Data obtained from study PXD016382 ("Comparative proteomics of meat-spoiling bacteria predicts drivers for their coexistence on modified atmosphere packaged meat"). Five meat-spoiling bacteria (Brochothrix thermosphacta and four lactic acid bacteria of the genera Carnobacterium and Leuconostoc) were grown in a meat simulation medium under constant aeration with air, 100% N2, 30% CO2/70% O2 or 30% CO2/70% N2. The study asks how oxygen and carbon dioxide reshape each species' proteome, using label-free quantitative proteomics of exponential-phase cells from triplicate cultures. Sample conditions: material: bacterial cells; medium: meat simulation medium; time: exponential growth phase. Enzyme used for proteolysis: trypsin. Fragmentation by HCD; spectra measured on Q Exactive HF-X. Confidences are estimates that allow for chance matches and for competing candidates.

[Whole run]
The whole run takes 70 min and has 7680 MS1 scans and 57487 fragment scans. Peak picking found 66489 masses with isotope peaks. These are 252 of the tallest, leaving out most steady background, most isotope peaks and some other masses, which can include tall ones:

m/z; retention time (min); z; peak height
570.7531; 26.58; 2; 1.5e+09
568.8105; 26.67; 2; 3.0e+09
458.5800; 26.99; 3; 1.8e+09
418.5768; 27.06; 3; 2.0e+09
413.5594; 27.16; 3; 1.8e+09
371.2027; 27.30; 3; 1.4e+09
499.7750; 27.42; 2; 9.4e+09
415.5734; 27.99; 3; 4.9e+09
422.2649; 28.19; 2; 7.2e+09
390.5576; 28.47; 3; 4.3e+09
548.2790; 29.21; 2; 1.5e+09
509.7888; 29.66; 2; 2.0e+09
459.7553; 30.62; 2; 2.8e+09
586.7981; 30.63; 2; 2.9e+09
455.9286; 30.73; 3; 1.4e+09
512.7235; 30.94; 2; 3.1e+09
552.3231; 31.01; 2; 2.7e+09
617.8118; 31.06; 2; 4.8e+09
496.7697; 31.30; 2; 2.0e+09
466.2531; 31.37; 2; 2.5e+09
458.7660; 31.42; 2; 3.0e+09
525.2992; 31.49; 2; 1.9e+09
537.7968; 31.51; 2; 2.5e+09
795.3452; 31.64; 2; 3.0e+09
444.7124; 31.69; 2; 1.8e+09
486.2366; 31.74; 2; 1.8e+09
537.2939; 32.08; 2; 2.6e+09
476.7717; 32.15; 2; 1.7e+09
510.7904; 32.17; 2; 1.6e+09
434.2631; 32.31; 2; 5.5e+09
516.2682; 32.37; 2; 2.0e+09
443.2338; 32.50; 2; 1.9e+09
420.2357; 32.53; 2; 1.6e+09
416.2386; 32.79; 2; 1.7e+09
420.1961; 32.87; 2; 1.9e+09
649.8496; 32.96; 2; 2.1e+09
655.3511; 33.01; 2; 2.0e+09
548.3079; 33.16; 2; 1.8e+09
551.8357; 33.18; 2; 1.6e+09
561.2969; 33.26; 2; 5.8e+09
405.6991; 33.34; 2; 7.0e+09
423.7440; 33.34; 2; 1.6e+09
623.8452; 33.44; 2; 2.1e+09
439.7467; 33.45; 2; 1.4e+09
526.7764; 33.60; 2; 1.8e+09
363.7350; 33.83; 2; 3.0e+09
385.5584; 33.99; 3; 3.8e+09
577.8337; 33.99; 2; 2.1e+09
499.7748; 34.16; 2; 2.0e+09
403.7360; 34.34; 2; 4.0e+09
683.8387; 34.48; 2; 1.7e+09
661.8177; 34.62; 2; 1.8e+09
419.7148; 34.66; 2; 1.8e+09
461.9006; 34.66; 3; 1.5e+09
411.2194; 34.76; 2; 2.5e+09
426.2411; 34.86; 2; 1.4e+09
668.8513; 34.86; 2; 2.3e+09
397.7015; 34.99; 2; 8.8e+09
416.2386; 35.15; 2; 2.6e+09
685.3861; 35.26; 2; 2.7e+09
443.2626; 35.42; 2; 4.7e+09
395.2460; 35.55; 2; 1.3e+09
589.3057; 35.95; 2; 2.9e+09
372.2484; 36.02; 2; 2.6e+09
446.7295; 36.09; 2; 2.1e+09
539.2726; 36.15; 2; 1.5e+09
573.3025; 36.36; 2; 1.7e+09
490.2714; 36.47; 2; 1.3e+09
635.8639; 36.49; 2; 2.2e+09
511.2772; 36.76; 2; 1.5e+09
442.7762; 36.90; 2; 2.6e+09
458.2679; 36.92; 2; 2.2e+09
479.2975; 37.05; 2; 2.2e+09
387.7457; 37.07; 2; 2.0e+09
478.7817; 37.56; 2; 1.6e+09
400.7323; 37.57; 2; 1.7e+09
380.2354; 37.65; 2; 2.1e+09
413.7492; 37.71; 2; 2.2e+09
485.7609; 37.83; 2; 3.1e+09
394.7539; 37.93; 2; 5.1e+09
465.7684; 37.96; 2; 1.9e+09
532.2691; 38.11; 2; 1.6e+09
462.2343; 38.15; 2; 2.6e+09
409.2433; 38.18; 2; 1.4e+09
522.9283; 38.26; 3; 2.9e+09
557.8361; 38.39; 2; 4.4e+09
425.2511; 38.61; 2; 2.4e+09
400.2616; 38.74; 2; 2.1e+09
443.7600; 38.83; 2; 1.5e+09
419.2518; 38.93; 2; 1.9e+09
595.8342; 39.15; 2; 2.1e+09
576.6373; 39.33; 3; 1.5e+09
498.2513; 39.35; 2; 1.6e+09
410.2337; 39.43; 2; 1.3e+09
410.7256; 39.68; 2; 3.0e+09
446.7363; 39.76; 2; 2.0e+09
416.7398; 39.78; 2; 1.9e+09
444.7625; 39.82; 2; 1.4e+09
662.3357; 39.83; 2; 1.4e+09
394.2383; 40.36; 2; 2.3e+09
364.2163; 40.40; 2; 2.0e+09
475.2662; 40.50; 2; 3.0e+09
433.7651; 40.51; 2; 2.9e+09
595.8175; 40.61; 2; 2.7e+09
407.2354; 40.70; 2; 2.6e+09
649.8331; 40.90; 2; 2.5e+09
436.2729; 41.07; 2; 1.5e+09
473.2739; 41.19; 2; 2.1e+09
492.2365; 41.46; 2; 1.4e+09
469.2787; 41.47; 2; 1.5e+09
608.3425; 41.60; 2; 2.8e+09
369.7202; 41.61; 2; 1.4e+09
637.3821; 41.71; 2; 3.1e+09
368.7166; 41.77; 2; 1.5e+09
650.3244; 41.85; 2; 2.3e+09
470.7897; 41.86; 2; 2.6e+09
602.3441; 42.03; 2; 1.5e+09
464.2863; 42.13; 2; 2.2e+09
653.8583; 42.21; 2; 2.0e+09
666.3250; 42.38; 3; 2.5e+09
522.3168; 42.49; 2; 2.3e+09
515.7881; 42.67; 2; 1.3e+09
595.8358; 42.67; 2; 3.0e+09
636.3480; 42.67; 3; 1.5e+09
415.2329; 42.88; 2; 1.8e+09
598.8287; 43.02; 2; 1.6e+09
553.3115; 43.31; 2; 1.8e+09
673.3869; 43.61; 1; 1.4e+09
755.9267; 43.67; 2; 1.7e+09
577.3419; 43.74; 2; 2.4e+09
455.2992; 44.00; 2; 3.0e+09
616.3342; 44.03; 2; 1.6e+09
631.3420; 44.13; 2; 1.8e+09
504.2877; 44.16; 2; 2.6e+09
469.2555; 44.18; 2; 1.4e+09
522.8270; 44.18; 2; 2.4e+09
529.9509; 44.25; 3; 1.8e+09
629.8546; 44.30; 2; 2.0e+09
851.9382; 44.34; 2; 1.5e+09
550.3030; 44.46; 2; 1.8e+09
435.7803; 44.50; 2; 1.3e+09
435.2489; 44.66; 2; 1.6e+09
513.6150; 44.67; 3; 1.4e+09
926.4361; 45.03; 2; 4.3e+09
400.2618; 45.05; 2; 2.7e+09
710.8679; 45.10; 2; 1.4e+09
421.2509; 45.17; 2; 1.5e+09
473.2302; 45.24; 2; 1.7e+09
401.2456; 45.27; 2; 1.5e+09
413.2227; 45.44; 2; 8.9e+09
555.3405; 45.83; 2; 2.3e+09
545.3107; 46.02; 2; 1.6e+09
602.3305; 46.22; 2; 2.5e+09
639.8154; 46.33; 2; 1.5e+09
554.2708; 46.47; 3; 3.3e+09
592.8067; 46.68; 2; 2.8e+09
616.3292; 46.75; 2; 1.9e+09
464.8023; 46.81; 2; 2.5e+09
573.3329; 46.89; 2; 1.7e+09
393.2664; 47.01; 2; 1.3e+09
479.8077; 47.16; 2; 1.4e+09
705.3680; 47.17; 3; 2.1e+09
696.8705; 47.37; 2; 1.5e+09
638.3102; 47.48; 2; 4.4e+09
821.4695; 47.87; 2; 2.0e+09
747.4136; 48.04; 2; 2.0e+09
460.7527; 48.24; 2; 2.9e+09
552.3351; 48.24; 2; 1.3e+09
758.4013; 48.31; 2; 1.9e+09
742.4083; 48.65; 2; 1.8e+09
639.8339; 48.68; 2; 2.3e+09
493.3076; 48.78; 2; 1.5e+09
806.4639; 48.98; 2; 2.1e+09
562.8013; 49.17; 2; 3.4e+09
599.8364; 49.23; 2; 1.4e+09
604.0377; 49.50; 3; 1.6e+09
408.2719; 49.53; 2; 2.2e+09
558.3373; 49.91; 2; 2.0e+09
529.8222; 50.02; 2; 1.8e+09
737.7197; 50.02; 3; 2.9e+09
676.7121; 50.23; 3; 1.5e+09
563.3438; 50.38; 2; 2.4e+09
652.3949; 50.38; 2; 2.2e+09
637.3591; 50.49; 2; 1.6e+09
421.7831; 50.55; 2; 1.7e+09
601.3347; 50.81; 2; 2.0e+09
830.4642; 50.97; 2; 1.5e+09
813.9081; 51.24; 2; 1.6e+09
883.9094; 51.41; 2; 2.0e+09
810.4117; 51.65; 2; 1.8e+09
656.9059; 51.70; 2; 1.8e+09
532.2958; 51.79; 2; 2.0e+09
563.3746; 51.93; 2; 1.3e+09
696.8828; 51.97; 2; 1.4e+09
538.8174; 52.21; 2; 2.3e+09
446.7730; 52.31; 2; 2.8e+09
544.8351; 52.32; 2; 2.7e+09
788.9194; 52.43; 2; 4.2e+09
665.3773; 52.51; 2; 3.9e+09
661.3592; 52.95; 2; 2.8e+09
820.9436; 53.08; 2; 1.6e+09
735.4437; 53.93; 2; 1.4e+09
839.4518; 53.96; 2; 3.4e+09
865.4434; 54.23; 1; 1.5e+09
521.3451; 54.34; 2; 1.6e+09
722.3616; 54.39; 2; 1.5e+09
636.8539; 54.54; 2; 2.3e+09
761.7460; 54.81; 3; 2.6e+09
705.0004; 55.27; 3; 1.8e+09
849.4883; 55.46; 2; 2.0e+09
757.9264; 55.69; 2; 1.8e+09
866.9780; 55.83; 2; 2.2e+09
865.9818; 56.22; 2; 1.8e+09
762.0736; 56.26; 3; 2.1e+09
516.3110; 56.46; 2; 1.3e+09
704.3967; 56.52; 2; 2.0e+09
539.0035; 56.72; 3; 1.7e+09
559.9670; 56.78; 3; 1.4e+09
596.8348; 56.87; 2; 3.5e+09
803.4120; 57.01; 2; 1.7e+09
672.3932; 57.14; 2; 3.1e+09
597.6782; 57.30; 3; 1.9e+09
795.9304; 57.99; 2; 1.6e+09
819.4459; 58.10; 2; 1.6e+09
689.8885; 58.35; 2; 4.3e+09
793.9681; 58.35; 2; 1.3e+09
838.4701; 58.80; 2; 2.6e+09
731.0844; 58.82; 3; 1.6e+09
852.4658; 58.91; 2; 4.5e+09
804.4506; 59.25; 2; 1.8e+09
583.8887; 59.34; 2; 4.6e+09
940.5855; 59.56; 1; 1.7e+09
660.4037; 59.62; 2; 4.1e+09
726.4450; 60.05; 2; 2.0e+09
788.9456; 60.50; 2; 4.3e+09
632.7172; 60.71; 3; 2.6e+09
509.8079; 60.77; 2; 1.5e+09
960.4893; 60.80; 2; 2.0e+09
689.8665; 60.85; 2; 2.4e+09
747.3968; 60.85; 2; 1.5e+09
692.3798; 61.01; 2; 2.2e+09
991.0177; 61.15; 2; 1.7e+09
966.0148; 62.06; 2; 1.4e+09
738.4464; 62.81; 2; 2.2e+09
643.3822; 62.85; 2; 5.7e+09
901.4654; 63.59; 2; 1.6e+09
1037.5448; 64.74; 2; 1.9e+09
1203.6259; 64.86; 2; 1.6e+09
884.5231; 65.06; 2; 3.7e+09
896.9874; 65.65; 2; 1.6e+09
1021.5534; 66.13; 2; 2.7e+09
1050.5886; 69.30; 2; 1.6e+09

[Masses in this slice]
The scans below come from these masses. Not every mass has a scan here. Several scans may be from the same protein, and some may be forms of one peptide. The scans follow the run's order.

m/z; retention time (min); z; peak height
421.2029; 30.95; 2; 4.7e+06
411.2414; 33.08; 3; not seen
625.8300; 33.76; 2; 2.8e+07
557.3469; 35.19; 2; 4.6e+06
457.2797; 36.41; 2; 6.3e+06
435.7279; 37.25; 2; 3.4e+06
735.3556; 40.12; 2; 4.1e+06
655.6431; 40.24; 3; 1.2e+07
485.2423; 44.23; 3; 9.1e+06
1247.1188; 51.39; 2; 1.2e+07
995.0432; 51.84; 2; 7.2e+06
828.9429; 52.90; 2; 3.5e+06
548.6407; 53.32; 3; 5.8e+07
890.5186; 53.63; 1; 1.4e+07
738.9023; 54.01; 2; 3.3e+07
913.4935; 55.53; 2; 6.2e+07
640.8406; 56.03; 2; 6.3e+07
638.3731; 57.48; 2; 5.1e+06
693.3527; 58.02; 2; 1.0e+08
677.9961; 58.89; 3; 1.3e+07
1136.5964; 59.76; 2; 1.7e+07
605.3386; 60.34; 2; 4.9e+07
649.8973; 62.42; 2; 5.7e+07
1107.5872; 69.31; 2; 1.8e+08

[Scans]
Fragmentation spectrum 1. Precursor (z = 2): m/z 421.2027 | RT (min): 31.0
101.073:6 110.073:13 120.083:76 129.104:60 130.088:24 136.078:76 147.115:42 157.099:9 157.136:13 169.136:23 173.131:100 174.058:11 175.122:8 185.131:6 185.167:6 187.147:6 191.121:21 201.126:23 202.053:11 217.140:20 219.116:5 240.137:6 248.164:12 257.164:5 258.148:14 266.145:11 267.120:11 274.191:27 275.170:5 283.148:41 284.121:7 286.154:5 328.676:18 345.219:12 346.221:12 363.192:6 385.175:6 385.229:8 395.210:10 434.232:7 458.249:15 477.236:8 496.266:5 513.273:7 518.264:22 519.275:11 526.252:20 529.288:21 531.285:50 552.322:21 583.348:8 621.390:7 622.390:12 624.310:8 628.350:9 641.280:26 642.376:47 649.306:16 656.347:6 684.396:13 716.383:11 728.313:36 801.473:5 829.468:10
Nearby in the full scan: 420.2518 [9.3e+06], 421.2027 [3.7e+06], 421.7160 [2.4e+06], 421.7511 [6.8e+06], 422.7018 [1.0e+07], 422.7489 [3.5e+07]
Sequence: LSDMYGR
P(correct): 98%
Other contenders: none
Protein: MFS transporter (CNY62_05755, A0A1D2LGI6)
Ion assignments: [(136.08, "imm Y"), (173.13, "a2"), (175.12, "y1"), (201.13, "b2"), (395.21, "y3"), (526.25, "y4"), (641.28, "y5"), (728.31, "y6")]

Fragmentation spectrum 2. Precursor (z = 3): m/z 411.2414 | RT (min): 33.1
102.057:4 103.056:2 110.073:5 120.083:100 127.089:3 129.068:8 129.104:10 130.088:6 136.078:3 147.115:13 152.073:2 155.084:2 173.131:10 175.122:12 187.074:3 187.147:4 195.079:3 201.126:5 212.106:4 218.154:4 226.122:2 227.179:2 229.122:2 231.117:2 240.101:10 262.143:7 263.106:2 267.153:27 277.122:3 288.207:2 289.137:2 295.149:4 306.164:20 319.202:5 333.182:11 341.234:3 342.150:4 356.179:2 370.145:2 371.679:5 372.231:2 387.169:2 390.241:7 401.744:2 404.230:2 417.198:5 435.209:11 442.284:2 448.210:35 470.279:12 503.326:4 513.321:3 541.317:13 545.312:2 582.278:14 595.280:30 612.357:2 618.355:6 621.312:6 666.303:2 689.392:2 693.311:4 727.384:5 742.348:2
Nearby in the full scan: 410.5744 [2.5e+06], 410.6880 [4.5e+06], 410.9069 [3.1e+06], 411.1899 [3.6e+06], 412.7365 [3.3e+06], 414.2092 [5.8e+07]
Sequence: RLAEAADLATAK as its M+2 isotope
P(correct): 99%
Other contenders: none
Protein: tRNA-specific 2-thiouridylase MnmA (mnmA, A0A1D2KJ03)
Ion assignments: [(102.06, "imm E"), (127.09, "b2-NH3++"), (129.10, "y1-H2O"), (130.09, "y1-NH3"), (147.12, "y1"), (201.13, "y2-NH3"), (218.15, "y2"), (319.20, "y3"), (341.23, "b3"), (372.23, "y4-H2O"), (390.24, "y4"), (442.28, "a4"), (470.28, "b4"), (503.33, "y5"), (513.32, "a5"), (541.32, "b5"), (612.36, "b6"), (618.36, "y6"), (689.39, "y7"), (727.38, "b7")]

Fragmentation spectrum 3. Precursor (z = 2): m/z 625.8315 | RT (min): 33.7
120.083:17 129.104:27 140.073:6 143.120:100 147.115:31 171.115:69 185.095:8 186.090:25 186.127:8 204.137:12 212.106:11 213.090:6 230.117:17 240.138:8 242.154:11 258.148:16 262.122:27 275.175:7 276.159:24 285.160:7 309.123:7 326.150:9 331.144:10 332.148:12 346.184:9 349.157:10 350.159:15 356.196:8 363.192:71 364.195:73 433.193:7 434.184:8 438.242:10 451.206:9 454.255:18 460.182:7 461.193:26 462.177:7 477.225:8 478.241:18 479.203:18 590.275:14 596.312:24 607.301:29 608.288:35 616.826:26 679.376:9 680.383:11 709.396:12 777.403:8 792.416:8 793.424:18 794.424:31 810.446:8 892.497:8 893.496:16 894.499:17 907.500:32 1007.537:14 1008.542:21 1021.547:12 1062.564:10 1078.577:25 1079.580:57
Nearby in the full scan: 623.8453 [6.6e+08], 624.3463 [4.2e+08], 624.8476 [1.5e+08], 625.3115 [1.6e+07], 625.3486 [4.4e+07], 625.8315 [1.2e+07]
Sequence: QTNPTLGTYAGK
P(correct): 99%
Other contenders: none
Protein: Putative competence-damage inducible protein (cinA, A0A1D2L7N7)
Ion assignments: [(129.10, "y1-H2O"), (147.12, "y1"), (186.13, "y2-H2O"), (204.14, "y2"), (212.11, "b2-H2O"), (213.09, "b2-NH3"), (230.12, "b2"), (258.15, "y3-NH3"), (275.18, "y3"), (326.15, "b3-H2O"), (438.24, "y4"), (454.26, "y9++"), (596.31, "y6"), (616.83, "prec-H2O++"), (709.40, "y7"), (793.42, "y8-NH3"), (810.45, "y8"), (907.50, "y9"), (1021.55, "y10")]

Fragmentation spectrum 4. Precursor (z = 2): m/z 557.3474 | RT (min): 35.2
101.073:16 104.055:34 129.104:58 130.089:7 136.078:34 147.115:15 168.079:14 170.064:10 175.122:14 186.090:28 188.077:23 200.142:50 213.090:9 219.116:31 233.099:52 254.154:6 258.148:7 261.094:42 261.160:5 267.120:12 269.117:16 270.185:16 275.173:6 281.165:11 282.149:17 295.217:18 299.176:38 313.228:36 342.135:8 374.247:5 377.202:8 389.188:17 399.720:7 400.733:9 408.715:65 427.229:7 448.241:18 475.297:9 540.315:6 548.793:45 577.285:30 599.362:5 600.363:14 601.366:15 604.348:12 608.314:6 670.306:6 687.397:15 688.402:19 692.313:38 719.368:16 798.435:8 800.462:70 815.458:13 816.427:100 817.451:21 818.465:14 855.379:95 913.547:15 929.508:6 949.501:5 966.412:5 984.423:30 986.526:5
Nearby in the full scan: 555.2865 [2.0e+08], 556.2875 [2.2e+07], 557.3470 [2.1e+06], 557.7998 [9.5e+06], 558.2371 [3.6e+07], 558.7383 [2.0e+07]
Sequence: AKIPTEVLNK as its M+1 isotope
P(correct): 99%
Other contenders: none
Protein: MFS transporter (CNY62_05755, A0A1D2LGI6)
Ion assignments: [(129.10, "y1-H2O"), (130.09, "y1-NH3"), (147.12, "y1"), (200.14, "b2"), (261.16, "y2"), (295.22, "b3-H2O"), (313.23, "b3"), (374.25, "y3"), (400.73, "y7++"), (800.46, "y7"), (913.55, "y8")]

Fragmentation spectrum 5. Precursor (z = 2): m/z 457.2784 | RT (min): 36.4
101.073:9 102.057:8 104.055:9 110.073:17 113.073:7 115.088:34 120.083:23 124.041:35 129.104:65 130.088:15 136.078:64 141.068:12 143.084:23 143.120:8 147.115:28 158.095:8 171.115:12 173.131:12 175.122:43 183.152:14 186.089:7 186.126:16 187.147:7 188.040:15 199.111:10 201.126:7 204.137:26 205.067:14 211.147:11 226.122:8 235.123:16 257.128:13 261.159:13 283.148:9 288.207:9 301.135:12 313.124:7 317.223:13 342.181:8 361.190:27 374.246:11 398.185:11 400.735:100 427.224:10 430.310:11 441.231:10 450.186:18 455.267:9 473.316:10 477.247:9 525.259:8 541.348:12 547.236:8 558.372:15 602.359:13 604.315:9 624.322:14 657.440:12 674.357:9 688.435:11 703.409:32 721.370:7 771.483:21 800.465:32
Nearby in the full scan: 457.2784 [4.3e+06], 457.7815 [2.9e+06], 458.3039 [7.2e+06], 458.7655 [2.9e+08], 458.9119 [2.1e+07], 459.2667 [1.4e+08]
Sequence: IPTEVLNK
P(correct): 99%
Other contenders: none
Protein: MFS transporter (CNY62_05755, A0A1D2LGI6)
Ion assignments: [(102.06, "imm E"), (129.10, "y1-H2O"), (130.09, "y1-NH3"), (147.12, "y1"), (183.15, "a2"), (211.15, "b2"), (261.16, "y2"), (374.25, "y3"), (400.74, "y7++"), (427.22, "int(PTEV)"), (473.32, "y4"), (602.36, "y5"), (703.41, "y6"), (800.47, "y7")]

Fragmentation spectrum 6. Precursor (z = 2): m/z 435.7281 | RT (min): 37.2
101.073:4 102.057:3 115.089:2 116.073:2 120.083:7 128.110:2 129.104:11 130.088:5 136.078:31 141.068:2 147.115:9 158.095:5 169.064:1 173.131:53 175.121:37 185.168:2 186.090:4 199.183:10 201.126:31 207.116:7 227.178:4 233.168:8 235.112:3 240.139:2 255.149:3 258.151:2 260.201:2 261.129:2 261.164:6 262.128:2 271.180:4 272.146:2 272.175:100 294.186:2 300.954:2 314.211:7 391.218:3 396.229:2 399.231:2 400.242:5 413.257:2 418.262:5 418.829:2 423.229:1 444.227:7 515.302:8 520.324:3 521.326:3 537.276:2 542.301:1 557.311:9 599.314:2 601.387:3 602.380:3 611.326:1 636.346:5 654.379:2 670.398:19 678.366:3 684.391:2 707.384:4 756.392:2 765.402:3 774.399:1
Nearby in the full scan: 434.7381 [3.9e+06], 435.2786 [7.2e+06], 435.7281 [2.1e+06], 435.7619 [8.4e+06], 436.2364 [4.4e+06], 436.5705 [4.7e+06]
Sequence: YAVNFEK
P(correct): 80%
Other contenders: none
Protein: tRNA-specific 2-thiouridylase MnmA (mnmA, A0A1D2KJ03), if the peptide is right
Ion assignments: [(102.06, "imm E"), (120.08, "imm F"), (129.10, "y1-H2O"), (130.09, "y1-NH3"), (136.08, "imm Y"), (147.12, "y1"), (207.12, "a2"), (235.11, "b2"), (258.15, "y2-H2O"), (423.23, "y3"), (537.28, "y4"), (636.35, "y5"), (707.38, "y6")]

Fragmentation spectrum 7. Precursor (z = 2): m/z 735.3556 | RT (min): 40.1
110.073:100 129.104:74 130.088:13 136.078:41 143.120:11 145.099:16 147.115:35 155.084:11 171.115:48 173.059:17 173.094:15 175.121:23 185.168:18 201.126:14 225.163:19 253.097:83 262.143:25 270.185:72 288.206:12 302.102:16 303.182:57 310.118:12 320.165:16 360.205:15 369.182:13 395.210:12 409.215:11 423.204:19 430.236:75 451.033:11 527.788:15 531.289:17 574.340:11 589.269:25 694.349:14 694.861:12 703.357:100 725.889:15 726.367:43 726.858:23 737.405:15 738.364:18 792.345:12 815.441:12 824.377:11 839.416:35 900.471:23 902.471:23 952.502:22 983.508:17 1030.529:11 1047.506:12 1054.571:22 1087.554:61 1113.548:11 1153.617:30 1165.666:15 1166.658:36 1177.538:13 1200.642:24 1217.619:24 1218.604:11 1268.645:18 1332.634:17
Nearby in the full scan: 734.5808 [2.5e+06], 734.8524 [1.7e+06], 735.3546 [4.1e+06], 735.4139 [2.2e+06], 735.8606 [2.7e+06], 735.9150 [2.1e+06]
Sequence: HDGLM(ox)YYTIGQR
P(correct): 99%
Other contenders: none
Protein: tRNA-specific 2-thiouridylase MnmA (mnmA, A0A1D2KJ03)
Ion assignments: [(110.07, "imm H"), (136.08, "imm Y"), (175.12, "y1"), (253.10, "b2"), (303.18, "y2"), (310.12, "b3"), (360.21, "y3"), (395.21, "a4"), (423.20, "b4"), (574.34, "y5"), (703.36, "prec-CH4SO++"), (737.41, "y6"), (900.47, "y7"), (983.51, "y8-CH4SO"), (1047.51, "y8"), (1153.62, "y10-CH4SO"), (1217.62, "y10"), (1268.65, "y11-CH4SO"), (1332.63, "y11")]
Probable co-eluting peptide: VAVIGQSGNLTPADK (2+), giving y1 147.12, b2 171.12, y2 262.14, b3 270.19, y4 430.24, y8 815.44, y9 902.47, y10 1030.53, y11 1087.55, y12 1200.64

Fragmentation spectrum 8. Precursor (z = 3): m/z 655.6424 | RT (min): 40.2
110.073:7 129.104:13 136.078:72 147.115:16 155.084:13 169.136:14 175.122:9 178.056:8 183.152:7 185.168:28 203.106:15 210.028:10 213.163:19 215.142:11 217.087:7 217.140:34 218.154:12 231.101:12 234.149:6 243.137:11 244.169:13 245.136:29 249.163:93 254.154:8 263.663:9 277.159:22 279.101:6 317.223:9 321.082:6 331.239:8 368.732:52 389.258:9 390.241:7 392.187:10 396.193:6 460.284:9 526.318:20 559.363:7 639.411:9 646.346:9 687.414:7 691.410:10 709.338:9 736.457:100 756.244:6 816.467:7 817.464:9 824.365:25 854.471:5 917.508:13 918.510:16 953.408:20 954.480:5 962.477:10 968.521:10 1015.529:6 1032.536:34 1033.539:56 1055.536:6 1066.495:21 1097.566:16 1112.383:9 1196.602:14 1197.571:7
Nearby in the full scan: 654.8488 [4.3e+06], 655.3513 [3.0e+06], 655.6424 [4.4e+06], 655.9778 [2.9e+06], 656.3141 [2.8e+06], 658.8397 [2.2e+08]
Sequence: unknown

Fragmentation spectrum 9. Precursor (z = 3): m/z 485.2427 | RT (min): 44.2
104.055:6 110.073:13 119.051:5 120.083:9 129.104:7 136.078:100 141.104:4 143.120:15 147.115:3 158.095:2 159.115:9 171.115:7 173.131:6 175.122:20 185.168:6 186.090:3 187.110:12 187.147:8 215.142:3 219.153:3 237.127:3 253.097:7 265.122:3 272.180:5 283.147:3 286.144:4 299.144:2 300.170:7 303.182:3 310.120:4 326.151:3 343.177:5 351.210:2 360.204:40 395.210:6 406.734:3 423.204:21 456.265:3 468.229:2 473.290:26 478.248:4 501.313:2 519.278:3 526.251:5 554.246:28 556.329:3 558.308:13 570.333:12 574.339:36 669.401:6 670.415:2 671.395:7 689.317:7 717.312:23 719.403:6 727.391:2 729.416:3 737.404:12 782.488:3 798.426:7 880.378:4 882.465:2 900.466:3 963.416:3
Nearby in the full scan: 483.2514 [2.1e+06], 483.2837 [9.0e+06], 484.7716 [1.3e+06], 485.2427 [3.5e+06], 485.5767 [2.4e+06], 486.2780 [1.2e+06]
Against scan 7, the neutral mass is about 15.99 Da lighter. Recurring here: that scan's b3, b4, y1, y2, y3, y5, y6 and y7.
Sequence: HDGLMYYTIGQR
P(correct): 99%
Other contenders: none
Protein: tRNA-specific 2-thiouridylase MnmA (mnmA, A0A1D2KJ03)
Ion assignments: [(104.06, "imm M"), (110.07, "imm H"), (136.08, "imm Y"), (143.12, "int(GL-CO)"), (158.10, "y1-NH3"), (171.12, "int(GL)"), (175.12, "y1"), (186.09, "int(GQ)"), (187.15, "int(TI-CO)"), (215.14, "int(TI)"), (237.13, "int(YT-CO)"), (253.10, "b2"), (265.12, "int(YT)"), (286.14, "int(DGL)"), (303.18, "y2"), (310.12, "b3"), (343.18, "y3-NH3"), (360.20, "y3"), (395.21, "a4"), (423.20, "b4"), (456.27, "y4-NH3"), (473.29, "y4"), (526.25, "a5"), (554.25, "b5"), (556.33, "y5-H2O"), (574.34, "y5"), (689.32, "a6"), (717.31, "b6"), (737.40, "y6"), (880.38, "b7"), (882.47, "y7-H2O"), (900.47, "y7"), (963.42, "b8-H2O")]

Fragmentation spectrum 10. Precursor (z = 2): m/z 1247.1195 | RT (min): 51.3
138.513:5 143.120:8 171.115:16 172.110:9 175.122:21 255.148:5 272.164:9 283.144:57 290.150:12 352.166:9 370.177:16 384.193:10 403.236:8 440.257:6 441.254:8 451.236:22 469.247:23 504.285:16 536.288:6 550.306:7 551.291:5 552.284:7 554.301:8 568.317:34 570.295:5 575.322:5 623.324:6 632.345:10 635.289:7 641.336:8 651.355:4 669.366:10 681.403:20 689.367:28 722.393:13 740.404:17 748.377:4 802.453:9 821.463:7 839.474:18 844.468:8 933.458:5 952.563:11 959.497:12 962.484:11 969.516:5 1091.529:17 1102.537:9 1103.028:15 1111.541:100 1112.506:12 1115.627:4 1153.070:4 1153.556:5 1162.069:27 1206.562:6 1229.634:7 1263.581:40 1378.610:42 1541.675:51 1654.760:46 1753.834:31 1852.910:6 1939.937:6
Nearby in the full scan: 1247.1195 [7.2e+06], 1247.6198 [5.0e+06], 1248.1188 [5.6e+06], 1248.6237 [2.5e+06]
Sequence: AVTPGQSVVLYDGDEC(cam)LGGATIDR
P(correct): 99%
Other contenders: none
Protein: tRNA-specific 2-thiouridylase MnmA (mnmA, A0A1D2KJ03)
Ion assignments: [(143.12, "a2"), (171.12, "b2"), (175.12, "y1"), (272.16, "b3"), (283.14, "int(PGQ)"), (290.15, "y2"), (370.18, "int(PGQS)"), (384.19, "int(TPGQ)"), (403.24, "y3"), (469.25, "int(PGQSV)"), (504.29, "y4"), (536.29, "b6-H2O"), (554.30, "b6"), (568.32, "int(PGQSVV)"), (575.32, "y5"), (623.32, "b7-H2O"), (632.35, "y6"), (641.34, "b7"), (689.37, "y7"), (722.39, "b8-H2O"), (740.40, "b8"), (802.45, "y8"), (821.46, "b9-H2O"), (839.47, "b9"), (952.56, "b10"), (962.48, "y9"), (1091.53, "y10"), (1102.54, "y21-H2O++"), (1103.03, "y21-NH3++"), (1111.54, "y21++"), (1115.63, "b11"), (1153.56, "y22-NH3++"), (1162.07, "y22++"), (1206.56, "y11"), (1263.58, "y12"), (1378.61, "y13"), (1541.68, "y14"), (1654.76, "y15"), (1753.83, "y16"), (1852.91, "y17"), (1939.94, "y18")]

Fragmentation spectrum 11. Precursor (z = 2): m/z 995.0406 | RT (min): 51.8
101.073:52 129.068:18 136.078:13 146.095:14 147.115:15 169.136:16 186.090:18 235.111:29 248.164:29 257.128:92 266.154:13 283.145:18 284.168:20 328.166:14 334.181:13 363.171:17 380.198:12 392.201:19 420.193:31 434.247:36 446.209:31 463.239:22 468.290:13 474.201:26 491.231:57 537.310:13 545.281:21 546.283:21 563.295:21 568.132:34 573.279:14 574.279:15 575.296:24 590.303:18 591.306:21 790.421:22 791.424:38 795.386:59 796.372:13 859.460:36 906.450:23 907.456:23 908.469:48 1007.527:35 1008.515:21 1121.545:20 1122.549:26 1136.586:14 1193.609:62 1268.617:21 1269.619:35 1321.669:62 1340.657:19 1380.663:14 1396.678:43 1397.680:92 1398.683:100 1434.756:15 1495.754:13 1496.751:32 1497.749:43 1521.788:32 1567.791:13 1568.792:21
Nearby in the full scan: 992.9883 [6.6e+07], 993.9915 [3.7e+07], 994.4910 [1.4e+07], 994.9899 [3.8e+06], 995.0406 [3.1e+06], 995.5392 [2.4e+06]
Sequence: LASPVSIQGEVLGYNQSAR
P(correct): 99%
Other contenders: none
Protein: MFS transporter (CNY62_07510, A0A1D2LIY8)
Ion assignments: [(101.07, "imm Q"), (136.08, "imm Y"), (334.18, "int(LGY)"), (468.29, "b5"), (537.31, "b6-H2O"), (575.30, "y5"), (795.39, "y7"), (859.46, "y16++"), (908.47, "y8"), (1136.59, "y10"), (1193.61, "y11"), (1321.67, "y12"), (1434.76, "y13"), (1521.79, "y14")]

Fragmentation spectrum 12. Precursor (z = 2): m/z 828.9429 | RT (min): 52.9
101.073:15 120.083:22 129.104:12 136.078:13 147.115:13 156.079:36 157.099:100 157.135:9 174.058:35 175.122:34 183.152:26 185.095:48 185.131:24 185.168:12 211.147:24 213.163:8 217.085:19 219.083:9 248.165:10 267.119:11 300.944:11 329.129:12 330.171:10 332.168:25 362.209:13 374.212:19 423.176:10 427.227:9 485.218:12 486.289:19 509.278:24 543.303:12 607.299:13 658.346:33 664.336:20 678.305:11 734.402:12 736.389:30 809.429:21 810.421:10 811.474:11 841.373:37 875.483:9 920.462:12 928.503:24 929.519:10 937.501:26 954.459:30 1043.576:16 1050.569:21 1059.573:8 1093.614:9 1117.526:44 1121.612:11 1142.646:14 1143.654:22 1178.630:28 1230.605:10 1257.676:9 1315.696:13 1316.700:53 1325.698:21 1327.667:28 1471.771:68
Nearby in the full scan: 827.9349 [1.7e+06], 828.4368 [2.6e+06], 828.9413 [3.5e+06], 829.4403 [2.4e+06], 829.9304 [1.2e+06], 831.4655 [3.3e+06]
Sequence: IAM(ox)FGALQSNVFNTK
P(correct): 90%
Other contenders: none
Protein: MFS transporter (CNY62_05755, A0A1D2LGI6)
Ion assignments: [(101.07, "imm Q"), (120.08, "imm F"), (129.10, "y1-H2O"), (147.12, "y1"), (157.14, "a2"), (185.13, "b2"), (248.17, "y2"), (332.17, "b3"), (362.21, "y3"), (509.28, "y4"), (543.30, "b6-CH4SO"), (607.30, "b6"), (809.43, "y7"), (920.46, "y8-NH3"), (1050.57, "y9"), (1121.61, "y10"), (1178.63, "y11"), (1325.70, "y12")]

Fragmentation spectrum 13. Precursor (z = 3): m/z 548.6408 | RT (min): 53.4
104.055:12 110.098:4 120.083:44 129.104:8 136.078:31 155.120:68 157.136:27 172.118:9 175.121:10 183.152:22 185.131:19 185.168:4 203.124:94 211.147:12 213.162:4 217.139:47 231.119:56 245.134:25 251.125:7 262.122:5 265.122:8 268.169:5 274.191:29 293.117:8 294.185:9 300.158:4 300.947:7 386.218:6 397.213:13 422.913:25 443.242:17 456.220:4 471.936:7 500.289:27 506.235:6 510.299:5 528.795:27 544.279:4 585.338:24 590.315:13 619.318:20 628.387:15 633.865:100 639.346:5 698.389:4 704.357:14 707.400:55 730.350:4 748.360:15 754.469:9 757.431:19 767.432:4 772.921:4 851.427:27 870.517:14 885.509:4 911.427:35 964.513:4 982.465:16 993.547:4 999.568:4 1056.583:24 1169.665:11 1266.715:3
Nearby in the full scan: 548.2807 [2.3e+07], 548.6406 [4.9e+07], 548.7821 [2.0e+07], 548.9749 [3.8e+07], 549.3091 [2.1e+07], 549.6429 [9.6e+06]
Sequence: VMFPLGEIEKPEVR
P(correct): 99%
Other contenders: none
Protein: tRNA-specific 2-thiouridylase MnmA (mnmA, A0A1D2KJ03)
Ion assignments: [(104.06, "imm M"), (120.08, "imm F"), (175.12, "y1"), (183.15, "int(PL-CO)"), (203.12, "a2"), (211.15, "int(PL)"), (231.12, "b2"), (245.13, "int(FP)"), (268.17, "int(PLG)"), (274.19, "y2"), (300.16, "int(LGE)"), (397.21, "int(PLGE)"), (422.91, "y11+++"), (471.94, "y12+++"), (500.29, "y4"), (510.30, "int(PLGEI)"), (528.80, "y9++"), (585.34, "y10++"), (628.39, "y5"), (633.87, "y11++"), (639.35, "int(PLGEIE)"), (698.39, "y12-H2O++"), (707.40, "y12++"), (757.43, "y6"), (772.92, "y13++"), (870.52, "y7"), (999.57, "y8"), (1056.58, "y9"), (1169.67, "y10"), (1266.72, "y11")]

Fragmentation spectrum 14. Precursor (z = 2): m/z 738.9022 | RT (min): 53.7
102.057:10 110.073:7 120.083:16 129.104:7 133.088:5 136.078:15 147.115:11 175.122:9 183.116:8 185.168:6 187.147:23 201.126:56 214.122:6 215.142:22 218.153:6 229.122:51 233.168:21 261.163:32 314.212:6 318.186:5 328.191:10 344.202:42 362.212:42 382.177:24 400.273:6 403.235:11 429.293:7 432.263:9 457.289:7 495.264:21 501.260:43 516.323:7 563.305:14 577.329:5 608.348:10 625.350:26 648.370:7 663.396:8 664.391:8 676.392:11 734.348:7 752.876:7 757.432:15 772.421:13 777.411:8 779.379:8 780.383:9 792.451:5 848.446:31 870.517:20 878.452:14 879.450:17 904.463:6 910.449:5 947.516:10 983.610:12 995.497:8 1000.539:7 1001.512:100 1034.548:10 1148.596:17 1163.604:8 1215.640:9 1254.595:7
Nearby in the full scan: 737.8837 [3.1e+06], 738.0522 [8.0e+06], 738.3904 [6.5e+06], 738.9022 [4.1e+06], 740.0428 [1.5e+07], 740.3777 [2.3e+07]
Sequence: TIVYDIFPPQQR
P(correct): 75%
Other contenders: LFTIPGLHQMYR as its M+1 isotope (10%)
More than one peptide fits the precursor and some of the fragments.
Protein: MFS transporter (CNY62_05755, A0A1D2LGI6), if the peptide is right
Ion assignments for the first candidate: [(120.08, "imm F"), (136.08, "imm Y"), (175.12, "y1"), (187.15, "a2"), (215.14, "b2"), (314.21, "b3"), (625.35, "y5"), (772.42, "y6"), (1000.54, "y8"), (1163.60, "y9")]

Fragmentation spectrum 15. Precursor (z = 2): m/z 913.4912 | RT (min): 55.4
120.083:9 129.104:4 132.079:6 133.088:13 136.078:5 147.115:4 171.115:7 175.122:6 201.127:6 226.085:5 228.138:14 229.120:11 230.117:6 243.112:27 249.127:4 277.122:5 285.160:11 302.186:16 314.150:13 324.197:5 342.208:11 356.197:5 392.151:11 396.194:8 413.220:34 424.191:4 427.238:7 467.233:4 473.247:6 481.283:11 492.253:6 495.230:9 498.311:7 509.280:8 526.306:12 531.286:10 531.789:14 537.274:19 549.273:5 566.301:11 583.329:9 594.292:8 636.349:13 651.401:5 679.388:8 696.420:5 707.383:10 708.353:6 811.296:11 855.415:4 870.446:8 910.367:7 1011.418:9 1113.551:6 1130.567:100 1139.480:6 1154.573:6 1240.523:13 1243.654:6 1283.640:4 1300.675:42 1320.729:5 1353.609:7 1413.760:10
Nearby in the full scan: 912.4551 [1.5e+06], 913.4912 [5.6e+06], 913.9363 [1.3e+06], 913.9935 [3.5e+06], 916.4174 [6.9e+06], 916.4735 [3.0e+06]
Sequence: VANQIGIPYYAVNFEK
P(correct): 99%
Other contenders: none
Protein: tRNA-specific 2-thiouridylase MnmA (mnmA, A0A1D2KJ03)
Ion assignments: [(120.08, "imm F"), (129.10, "y1-H2O"), (136.08, "imm Y"), (147.12, "y1"), (171.12, "b2"), (243.11, "int(NQ)"), (249.13, "int(FE-CO)"), (277.12, "int(FE)"), (285.16, "b3"), (314.15, "int(ANQ)"), (356.20, "int(NQI)"), (396.19, "b4-NH3"), (413.22, "b4"), (424.19, "int(PYY)"), (427.24, "int(ANQI)"), (495.23, "int(PYYA)"), (498.31, "a5"), (509.28, "b5-NH3"), (526.31, "b5"), (537.27, "y4"), (566.30, "b6-NH3"), (583.33, "b6"), (636.35, "y5"), (679.39, "b7-NH3"), (696.42, "b7"), (707.38, "y6"), (870.45, "y7"), (1130.57, "y9"), (1243.65, "y10"), (1283.64, "y11-NH3"), (1300.68, "y11"), (1413.76, "y12")]

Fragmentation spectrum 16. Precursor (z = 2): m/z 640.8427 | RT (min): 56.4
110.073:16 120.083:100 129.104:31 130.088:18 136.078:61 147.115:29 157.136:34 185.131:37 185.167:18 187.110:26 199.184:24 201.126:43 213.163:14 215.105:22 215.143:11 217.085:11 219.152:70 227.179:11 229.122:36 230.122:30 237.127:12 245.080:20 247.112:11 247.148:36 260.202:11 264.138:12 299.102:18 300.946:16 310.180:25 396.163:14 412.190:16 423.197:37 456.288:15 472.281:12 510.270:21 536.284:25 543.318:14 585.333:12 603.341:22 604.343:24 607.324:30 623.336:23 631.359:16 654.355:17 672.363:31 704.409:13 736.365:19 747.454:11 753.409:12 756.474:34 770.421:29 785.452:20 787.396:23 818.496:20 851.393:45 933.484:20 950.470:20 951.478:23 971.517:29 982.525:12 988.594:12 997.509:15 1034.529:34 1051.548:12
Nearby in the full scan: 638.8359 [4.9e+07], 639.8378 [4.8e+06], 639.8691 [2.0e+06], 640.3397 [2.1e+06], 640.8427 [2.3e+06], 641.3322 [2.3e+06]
Sequence: VFTYFLAEYK
P(correct): 99%
Other contenders: none
Protein: tRNA-specific 2-thiouridylase MnmA (mnmA, A0A1D2KJ03)
Ion assignments: [(120.08, "imm F"), (129.10, "y1-H2O"), (130.09, "y1-NH3"), (136.08, "imm Y"), (147.12, "y1"), (219.15, "a2"), (247.15, "b2"), (310.18, "y2"), (412.19, "int(FTY)"), (510.27, "y4"), (623.34, "y5"), (753.41, "b6-H2O"), (770.42, "y6"), (933.48, "y7"), (971.52, "b8"), (1034.53, "y8")]
Probable co-eluting peptide: DKLVESIADVDEAIM(ox)EK (3+), giving y3 423.20, b4 456.29, y4 536.28, b5 585.33, y5 607.32, b6 672.36, y6 736.37, b7 785.45, y7 851.39

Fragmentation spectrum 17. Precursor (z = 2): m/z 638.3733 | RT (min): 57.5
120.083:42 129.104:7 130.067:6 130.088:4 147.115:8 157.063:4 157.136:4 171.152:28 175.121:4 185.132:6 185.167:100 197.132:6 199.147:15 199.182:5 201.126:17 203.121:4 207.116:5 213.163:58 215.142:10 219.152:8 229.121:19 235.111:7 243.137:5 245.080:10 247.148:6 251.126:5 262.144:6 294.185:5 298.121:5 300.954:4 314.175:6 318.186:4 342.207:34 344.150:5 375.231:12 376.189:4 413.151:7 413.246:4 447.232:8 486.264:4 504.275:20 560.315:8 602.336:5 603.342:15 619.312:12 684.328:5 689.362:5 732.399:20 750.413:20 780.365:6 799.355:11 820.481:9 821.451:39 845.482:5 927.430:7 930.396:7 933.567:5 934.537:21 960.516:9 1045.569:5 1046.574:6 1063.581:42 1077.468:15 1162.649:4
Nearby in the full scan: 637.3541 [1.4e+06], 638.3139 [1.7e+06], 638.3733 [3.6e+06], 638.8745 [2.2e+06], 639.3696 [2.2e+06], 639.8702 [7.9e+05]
Sequence: LVEIAFVEIDK
P(correct): 99%
Other contenders: none
Protein: ABC transporter permease (CNY62_08210, A0A1D2LEM2)
Ion assignments: [(120.08, "imm F"), (129.10, "y1-H2O"), (130.09, "y1-NH3"), (147.12, "y1"), (157.14, "int(IA-CO)"), (185.13, "int(IA)"), (185.17, "a2"), (201.13, "int(VE-CO)"), (213.16, "b2"), (215.14, "int(EI-CO)"), (219.15, "int(FV-CO)"), (229.12, "int(VE)"), (243.14, "int(EI)"), (247.15, "int(FV)"), (262.14, "y2"), (314.18, "int(EIA)"), (318.19, "int(AFV)"), (342.21, "b3"), (375.23, "y3"), (376.19, "int(FVE)"), (413.25, "int(VEIA)"), (447.23, "int(AFVE)"), (486.26, "y4-H2O"), (504.28, "y4"), (603.34, "y5"), (732.40, "y6-H2O"), (750.41, "y6"), (821.45, "y7"), (934.54, "y8"), (1045.57, "y9-H2O"), (1046.57, "y9-H2O iso1"), (1063.58, "y9"), (1162.65, "y10")]

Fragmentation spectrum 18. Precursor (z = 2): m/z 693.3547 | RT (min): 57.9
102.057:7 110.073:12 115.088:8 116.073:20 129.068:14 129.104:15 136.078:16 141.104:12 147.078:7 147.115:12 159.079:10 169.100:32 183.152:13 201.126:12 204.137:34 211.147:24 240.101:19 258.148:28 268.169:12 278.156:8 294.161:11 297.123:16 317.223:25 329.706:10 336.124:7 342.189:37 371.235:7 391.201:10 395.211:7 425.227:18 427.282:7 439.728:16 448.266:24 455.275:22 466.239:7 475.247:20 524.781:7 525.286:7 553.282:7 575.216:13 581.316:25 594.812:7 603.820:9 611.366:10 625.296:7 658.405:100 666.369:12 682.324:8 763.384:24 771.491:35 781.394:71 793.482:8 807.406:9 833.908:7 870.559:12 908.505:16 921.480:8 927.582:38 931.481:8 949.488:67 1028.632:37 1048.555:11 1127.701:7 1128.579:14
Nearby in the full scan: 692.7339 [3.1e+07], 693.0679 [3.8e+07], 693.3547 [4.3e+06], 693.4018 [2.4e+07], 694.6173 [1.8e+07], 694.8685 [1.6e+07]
Sequence: EQGYDVIGVFMK
P(correct): 90%
Other contenders: none
Protein: tRNA-specific 2-thiouridylase MnmA (mnmA, A0A1D2KJ03)
Ion assignments: [(102.06, "a1"), (129.10, "y1-H2O"), (136.08, "imm Y"), (147.12, "y1"), (240.10, "b2-H2O"), (278.16, "y2"), (297.12, "b3-H2O"), (425.23, "y3"), (575.22, "b5-H2O"), (581.32, "y5"), (793.48, "y7"), (908.51, "y8"), (1128.58, "y10")]

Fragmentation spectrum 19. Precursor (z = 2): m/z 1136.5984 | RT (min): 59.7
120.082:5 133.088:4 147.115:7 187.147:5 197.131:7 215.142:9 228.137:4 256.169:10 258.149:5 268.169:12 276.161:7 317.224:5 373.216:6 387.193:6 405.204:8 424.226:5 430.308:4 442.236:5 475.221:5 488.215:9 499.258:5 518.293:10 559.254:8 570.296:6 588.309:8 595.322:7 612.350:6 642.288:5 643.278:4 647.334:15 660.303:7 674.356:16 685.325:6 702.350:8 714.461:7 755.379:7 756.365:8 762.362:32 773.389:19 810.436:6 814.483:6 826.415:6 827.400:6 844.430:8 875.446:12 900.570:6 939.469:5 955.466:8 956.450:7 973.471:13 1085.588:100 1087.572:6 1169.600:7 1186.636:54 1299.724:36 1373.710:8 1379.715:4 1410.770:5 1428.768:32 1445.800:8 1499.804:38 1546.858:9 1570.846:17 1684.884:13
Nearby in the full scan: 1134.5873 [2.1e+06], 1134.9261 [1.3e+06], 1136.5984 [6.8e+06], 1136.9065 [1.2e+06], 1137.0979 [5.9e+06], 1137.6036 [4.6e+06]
Sequence: ITASSQNAAELTPLIDELEEK
P(correct): 99%
Other contenders: none
Protein: Putative competence-damage inducible protein (cinA, A0A1D2L7N7)
Ion assignments: [(147.12, "y1"), (187.15, "a2"), (197.13, "b2-H2O"), (215.14, "b2"), (258.15, "y2-H2O"), (268.17, "b3-H2O"), (276.16, "y2"), (373.22, "b4"), (387.19, "y3-H2O"), (405.20, "y3"), (442.24, "b5-H2O"), (518.29, "y4"), (570.30, "b6-H2O"), (588.31, "b6"), (647.33, "y5"), (674.36, "a7"), (685.33, "b7-NH3"), (702.35, "b7"), (755.38, "b8-H2O"), (756.37, "b8-NH3"), (762.36, "y6"), (773.39, "b8"), (826.42, "b9-H2O"), (827.40, "b9-NH3"), (844.43, "b9"), (875.45, "y7"), (955.47, "b10-H2O"), (956.45, "b10-NH3"), (973.47, "b10"), (1085.59, "y9"), (1169.60, "b12-H2O"), (1186.64, "y10"), (1299.72, "y11"), (1428.77, "y12"), (1499.80, "y13"), (1570.85, "y14"), (1684.88, "y15")]

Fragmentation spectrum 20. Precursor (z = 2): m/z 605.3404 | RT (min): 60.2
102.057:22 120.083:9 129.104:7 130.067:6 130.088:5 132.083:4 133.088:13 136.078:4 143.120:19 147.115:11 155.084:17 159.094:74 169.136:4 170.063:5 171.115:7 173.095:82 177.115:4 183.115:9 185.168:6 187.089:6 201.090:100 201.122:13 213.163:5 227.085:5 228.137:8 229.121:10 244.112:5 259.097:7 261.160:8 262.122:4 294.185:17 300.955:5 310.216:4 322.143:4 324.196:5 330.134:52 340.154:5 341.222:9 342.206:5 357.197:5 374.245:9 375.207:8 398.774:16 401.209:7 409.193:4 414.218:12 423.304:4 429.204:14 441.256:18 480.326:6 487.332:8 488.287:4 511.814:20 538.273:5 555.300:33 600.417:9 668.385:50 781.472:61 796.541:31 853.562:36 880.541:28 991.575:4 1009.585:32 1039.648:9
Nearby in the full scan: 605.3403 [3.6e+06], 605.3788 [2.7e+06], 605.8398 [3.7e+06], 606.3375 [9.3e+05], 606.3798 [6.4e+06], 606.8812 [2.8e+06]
Sequence: AEEVILNFFK
P(correct): 99%
Other contenders: none
Protein: Putative competence-damage inducible protein (cinA, A0A1D2L7N7)
Ion assignments: [(102.06, "imm E"), (120.08, "imm F"), (129.10, "y1-H2O"), (130.09, "y1-NH3"), (147.12, "y1"), (173.10, "a2"), (185.17, "int(VI-CO)"), (201.09, "b2"), (213.16, "int(VI)"), (228.14, "int(LN)"), (229.12, "int(EV)"), (259.10, "int(EE)"), (262.12, "int(NF)"), (294.19, "y2"), (324.20, "int(EVI-H2O)"), (330.13, "b3"), (341.22, "int(ILN)"), (342.21, "int(EVI)"), (375.21, "int(LNF)"), (401.21, "a4"), (409.19, "int(NFF)"), (429.20, "b4"), (441.26, "y3"), (538.27, "y4-NH3"), (555.30, "y4"), (668.39, "y5"), (781.47, "y6"), (880.54, "y7"), (991.58, "y8-H2O"), (1009.59, "y8")]
Probable co-eluting peptide: GLWGPVIIIGGK (2+), giving b2 171.12, y3 261.16, b3 357.20, y4 374.25, b4 414.22, y5 487.33, y6 600.42, y8 796.54, y9 853.56, y10 1039.65

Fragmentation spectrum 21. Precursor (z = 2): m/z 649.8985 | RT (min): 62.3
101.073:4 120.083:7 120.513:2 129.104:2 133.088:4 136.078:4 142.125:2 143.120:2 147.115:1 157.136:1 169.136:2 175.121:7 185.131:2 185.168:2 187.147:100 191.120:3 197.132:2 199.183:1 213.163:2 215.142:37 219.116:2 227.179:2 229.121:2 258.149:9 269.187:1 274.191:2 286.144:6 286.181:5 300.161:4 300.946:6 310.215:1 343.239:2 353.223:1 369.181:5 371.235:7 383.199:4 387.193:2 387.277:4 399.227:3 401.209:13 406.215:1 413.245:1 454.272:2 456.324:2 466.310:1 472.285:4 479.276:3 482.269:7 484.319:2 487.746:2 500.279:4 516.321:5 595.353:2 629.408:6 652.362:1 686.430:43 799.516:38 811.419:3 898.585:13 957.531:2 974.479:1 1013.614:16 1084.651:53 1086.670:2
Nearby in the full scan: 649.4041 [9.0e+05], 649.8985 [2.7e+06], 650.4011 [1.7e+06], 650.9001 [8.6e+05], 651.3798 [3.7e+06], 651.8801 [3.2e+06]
Sequence: TIADVLGLELVR
P(correct): 99%
Other contenders: none
Protein: Putative competence-damage inducible protein (cinA, A0A1D2L7N7)
Ion assignments: [(157.14, "int(IA-CO)"), (175.12, "y1"), (185.13, "int(IA)"), (185.17, "int(VL-CO)"), (187.15, "a2"), (197.13, "b2-H2O"), (213.16, "int(VL)"), (215.14, "b2"), (274.19, "y2"), (286.14, "int(ADV)"), (286.18, "b3"), (300.16, "int(IAD)"), (383.20, "b4-H2O"), (387.28, "y3"), (399.23, "int(IADV)"), (401.21, "b4"), (413.25, "int(LGLE)"), (472.29, "a5"), (482.27, "b5-H2O"), (500.28, "b5"), (516.32, "y4"), (595.35, "b6-H2O"), (629.41, "y5"), (686.43, "y6"), (799.52, "y7"), (898.59, "y8"), (1013.61, "y9"), (1084.65, "y10")]

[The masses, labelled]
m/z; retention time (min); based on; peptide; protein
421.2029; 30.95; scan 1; LSDMYGR; MFS transporter (A0A1D2LGI6)
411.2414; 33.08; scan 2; RLAEAADLATAK as its M+2 isotope; mnmA
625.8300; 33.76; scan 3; QTNPTLGTYAGK; cinA
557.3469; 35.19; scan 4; AKIPTEVLNK as its M+1 isotope; MFS transporter (A0A1D2LGI6)
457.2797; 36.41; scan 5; IPTEVLNK; MFS transporter (A0A1D2LGI6)
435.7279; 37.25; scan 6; YAVNFEK (uncertain); mnmA, if the peptide is right
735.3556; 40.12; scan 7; HDGLM(ox)YYTIGQR; mnmA
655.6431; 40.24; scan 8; no label; -
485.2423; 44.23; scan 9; HDGLMYYTIGQR; mnmA
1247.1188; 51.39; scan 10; AVTPGQSVVLYDGDEC(cam)LGGATIDR; mnmA
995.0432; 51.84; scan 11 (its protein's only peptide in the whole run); LASPVSIQGEVLGYNQSAR; MFS transporter (A0A1D2LIY8) (rests on one peptide)
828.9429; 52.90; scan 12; IAM(ox)FGALQSNVFNTK; MFS transporter (A0A1D2LGI6)
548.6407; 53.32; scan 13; VMFPLGEIEKPEVR; mnmA
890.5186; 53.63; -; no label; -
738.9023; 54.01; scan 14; TIVYDIFPPQQR (uncertain); MFS transporter (A0A1D2LGI6), if the peptide is right
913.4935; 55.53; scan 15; VANQIGIPYYAVNFEK; mnmA
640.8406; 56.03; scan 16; VFTYFLAEYK; mnmA
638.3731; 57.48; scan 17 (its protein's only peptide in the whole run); LVEIAFVEIDK; ABC transporter permease (A0A1D2LEM2) (rests on one peptide)
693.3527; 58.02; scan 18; EQGYDVIGVFMK; mnmA
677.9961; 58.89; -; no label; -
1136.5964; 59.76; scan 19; ITASSQNAAELTPLIDELEEK; cinA
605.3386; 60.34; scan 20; AEEVILNFFK; cinA
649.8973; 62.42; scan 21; TIADVLGLELVR; cinA
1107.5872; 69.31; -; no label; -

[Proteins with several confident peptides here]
- Scans 1, 4, 5 and 12: 4 peptides of MFS transporter (CNY62_05755, A0A1D2LGI6). These scans cover residues 65-71, 405-419 and 447-456 of its 495 residues. Scan 14 may belong here too.
- Scans 2, 7, 9, 10, 13, 15, 16 and 18: 7 peptides of tRNA-specific 2-thiouridylase MnmA (mnmA, A0A1D2KJ03). These scans cover residues 30-41, 64-79, 85-94, 169-194, 235-246 and 337-360 of its 372 residues. Scan 6 may belong here too.
- Scans 3, 19, 20 and 21: 4 peptides of Putative competence-damage inducible protein (cinA, A0A1D2L7N7). These scans cover residues 80-91, 95-104, 204-215 and 222-242 of its 418 residues.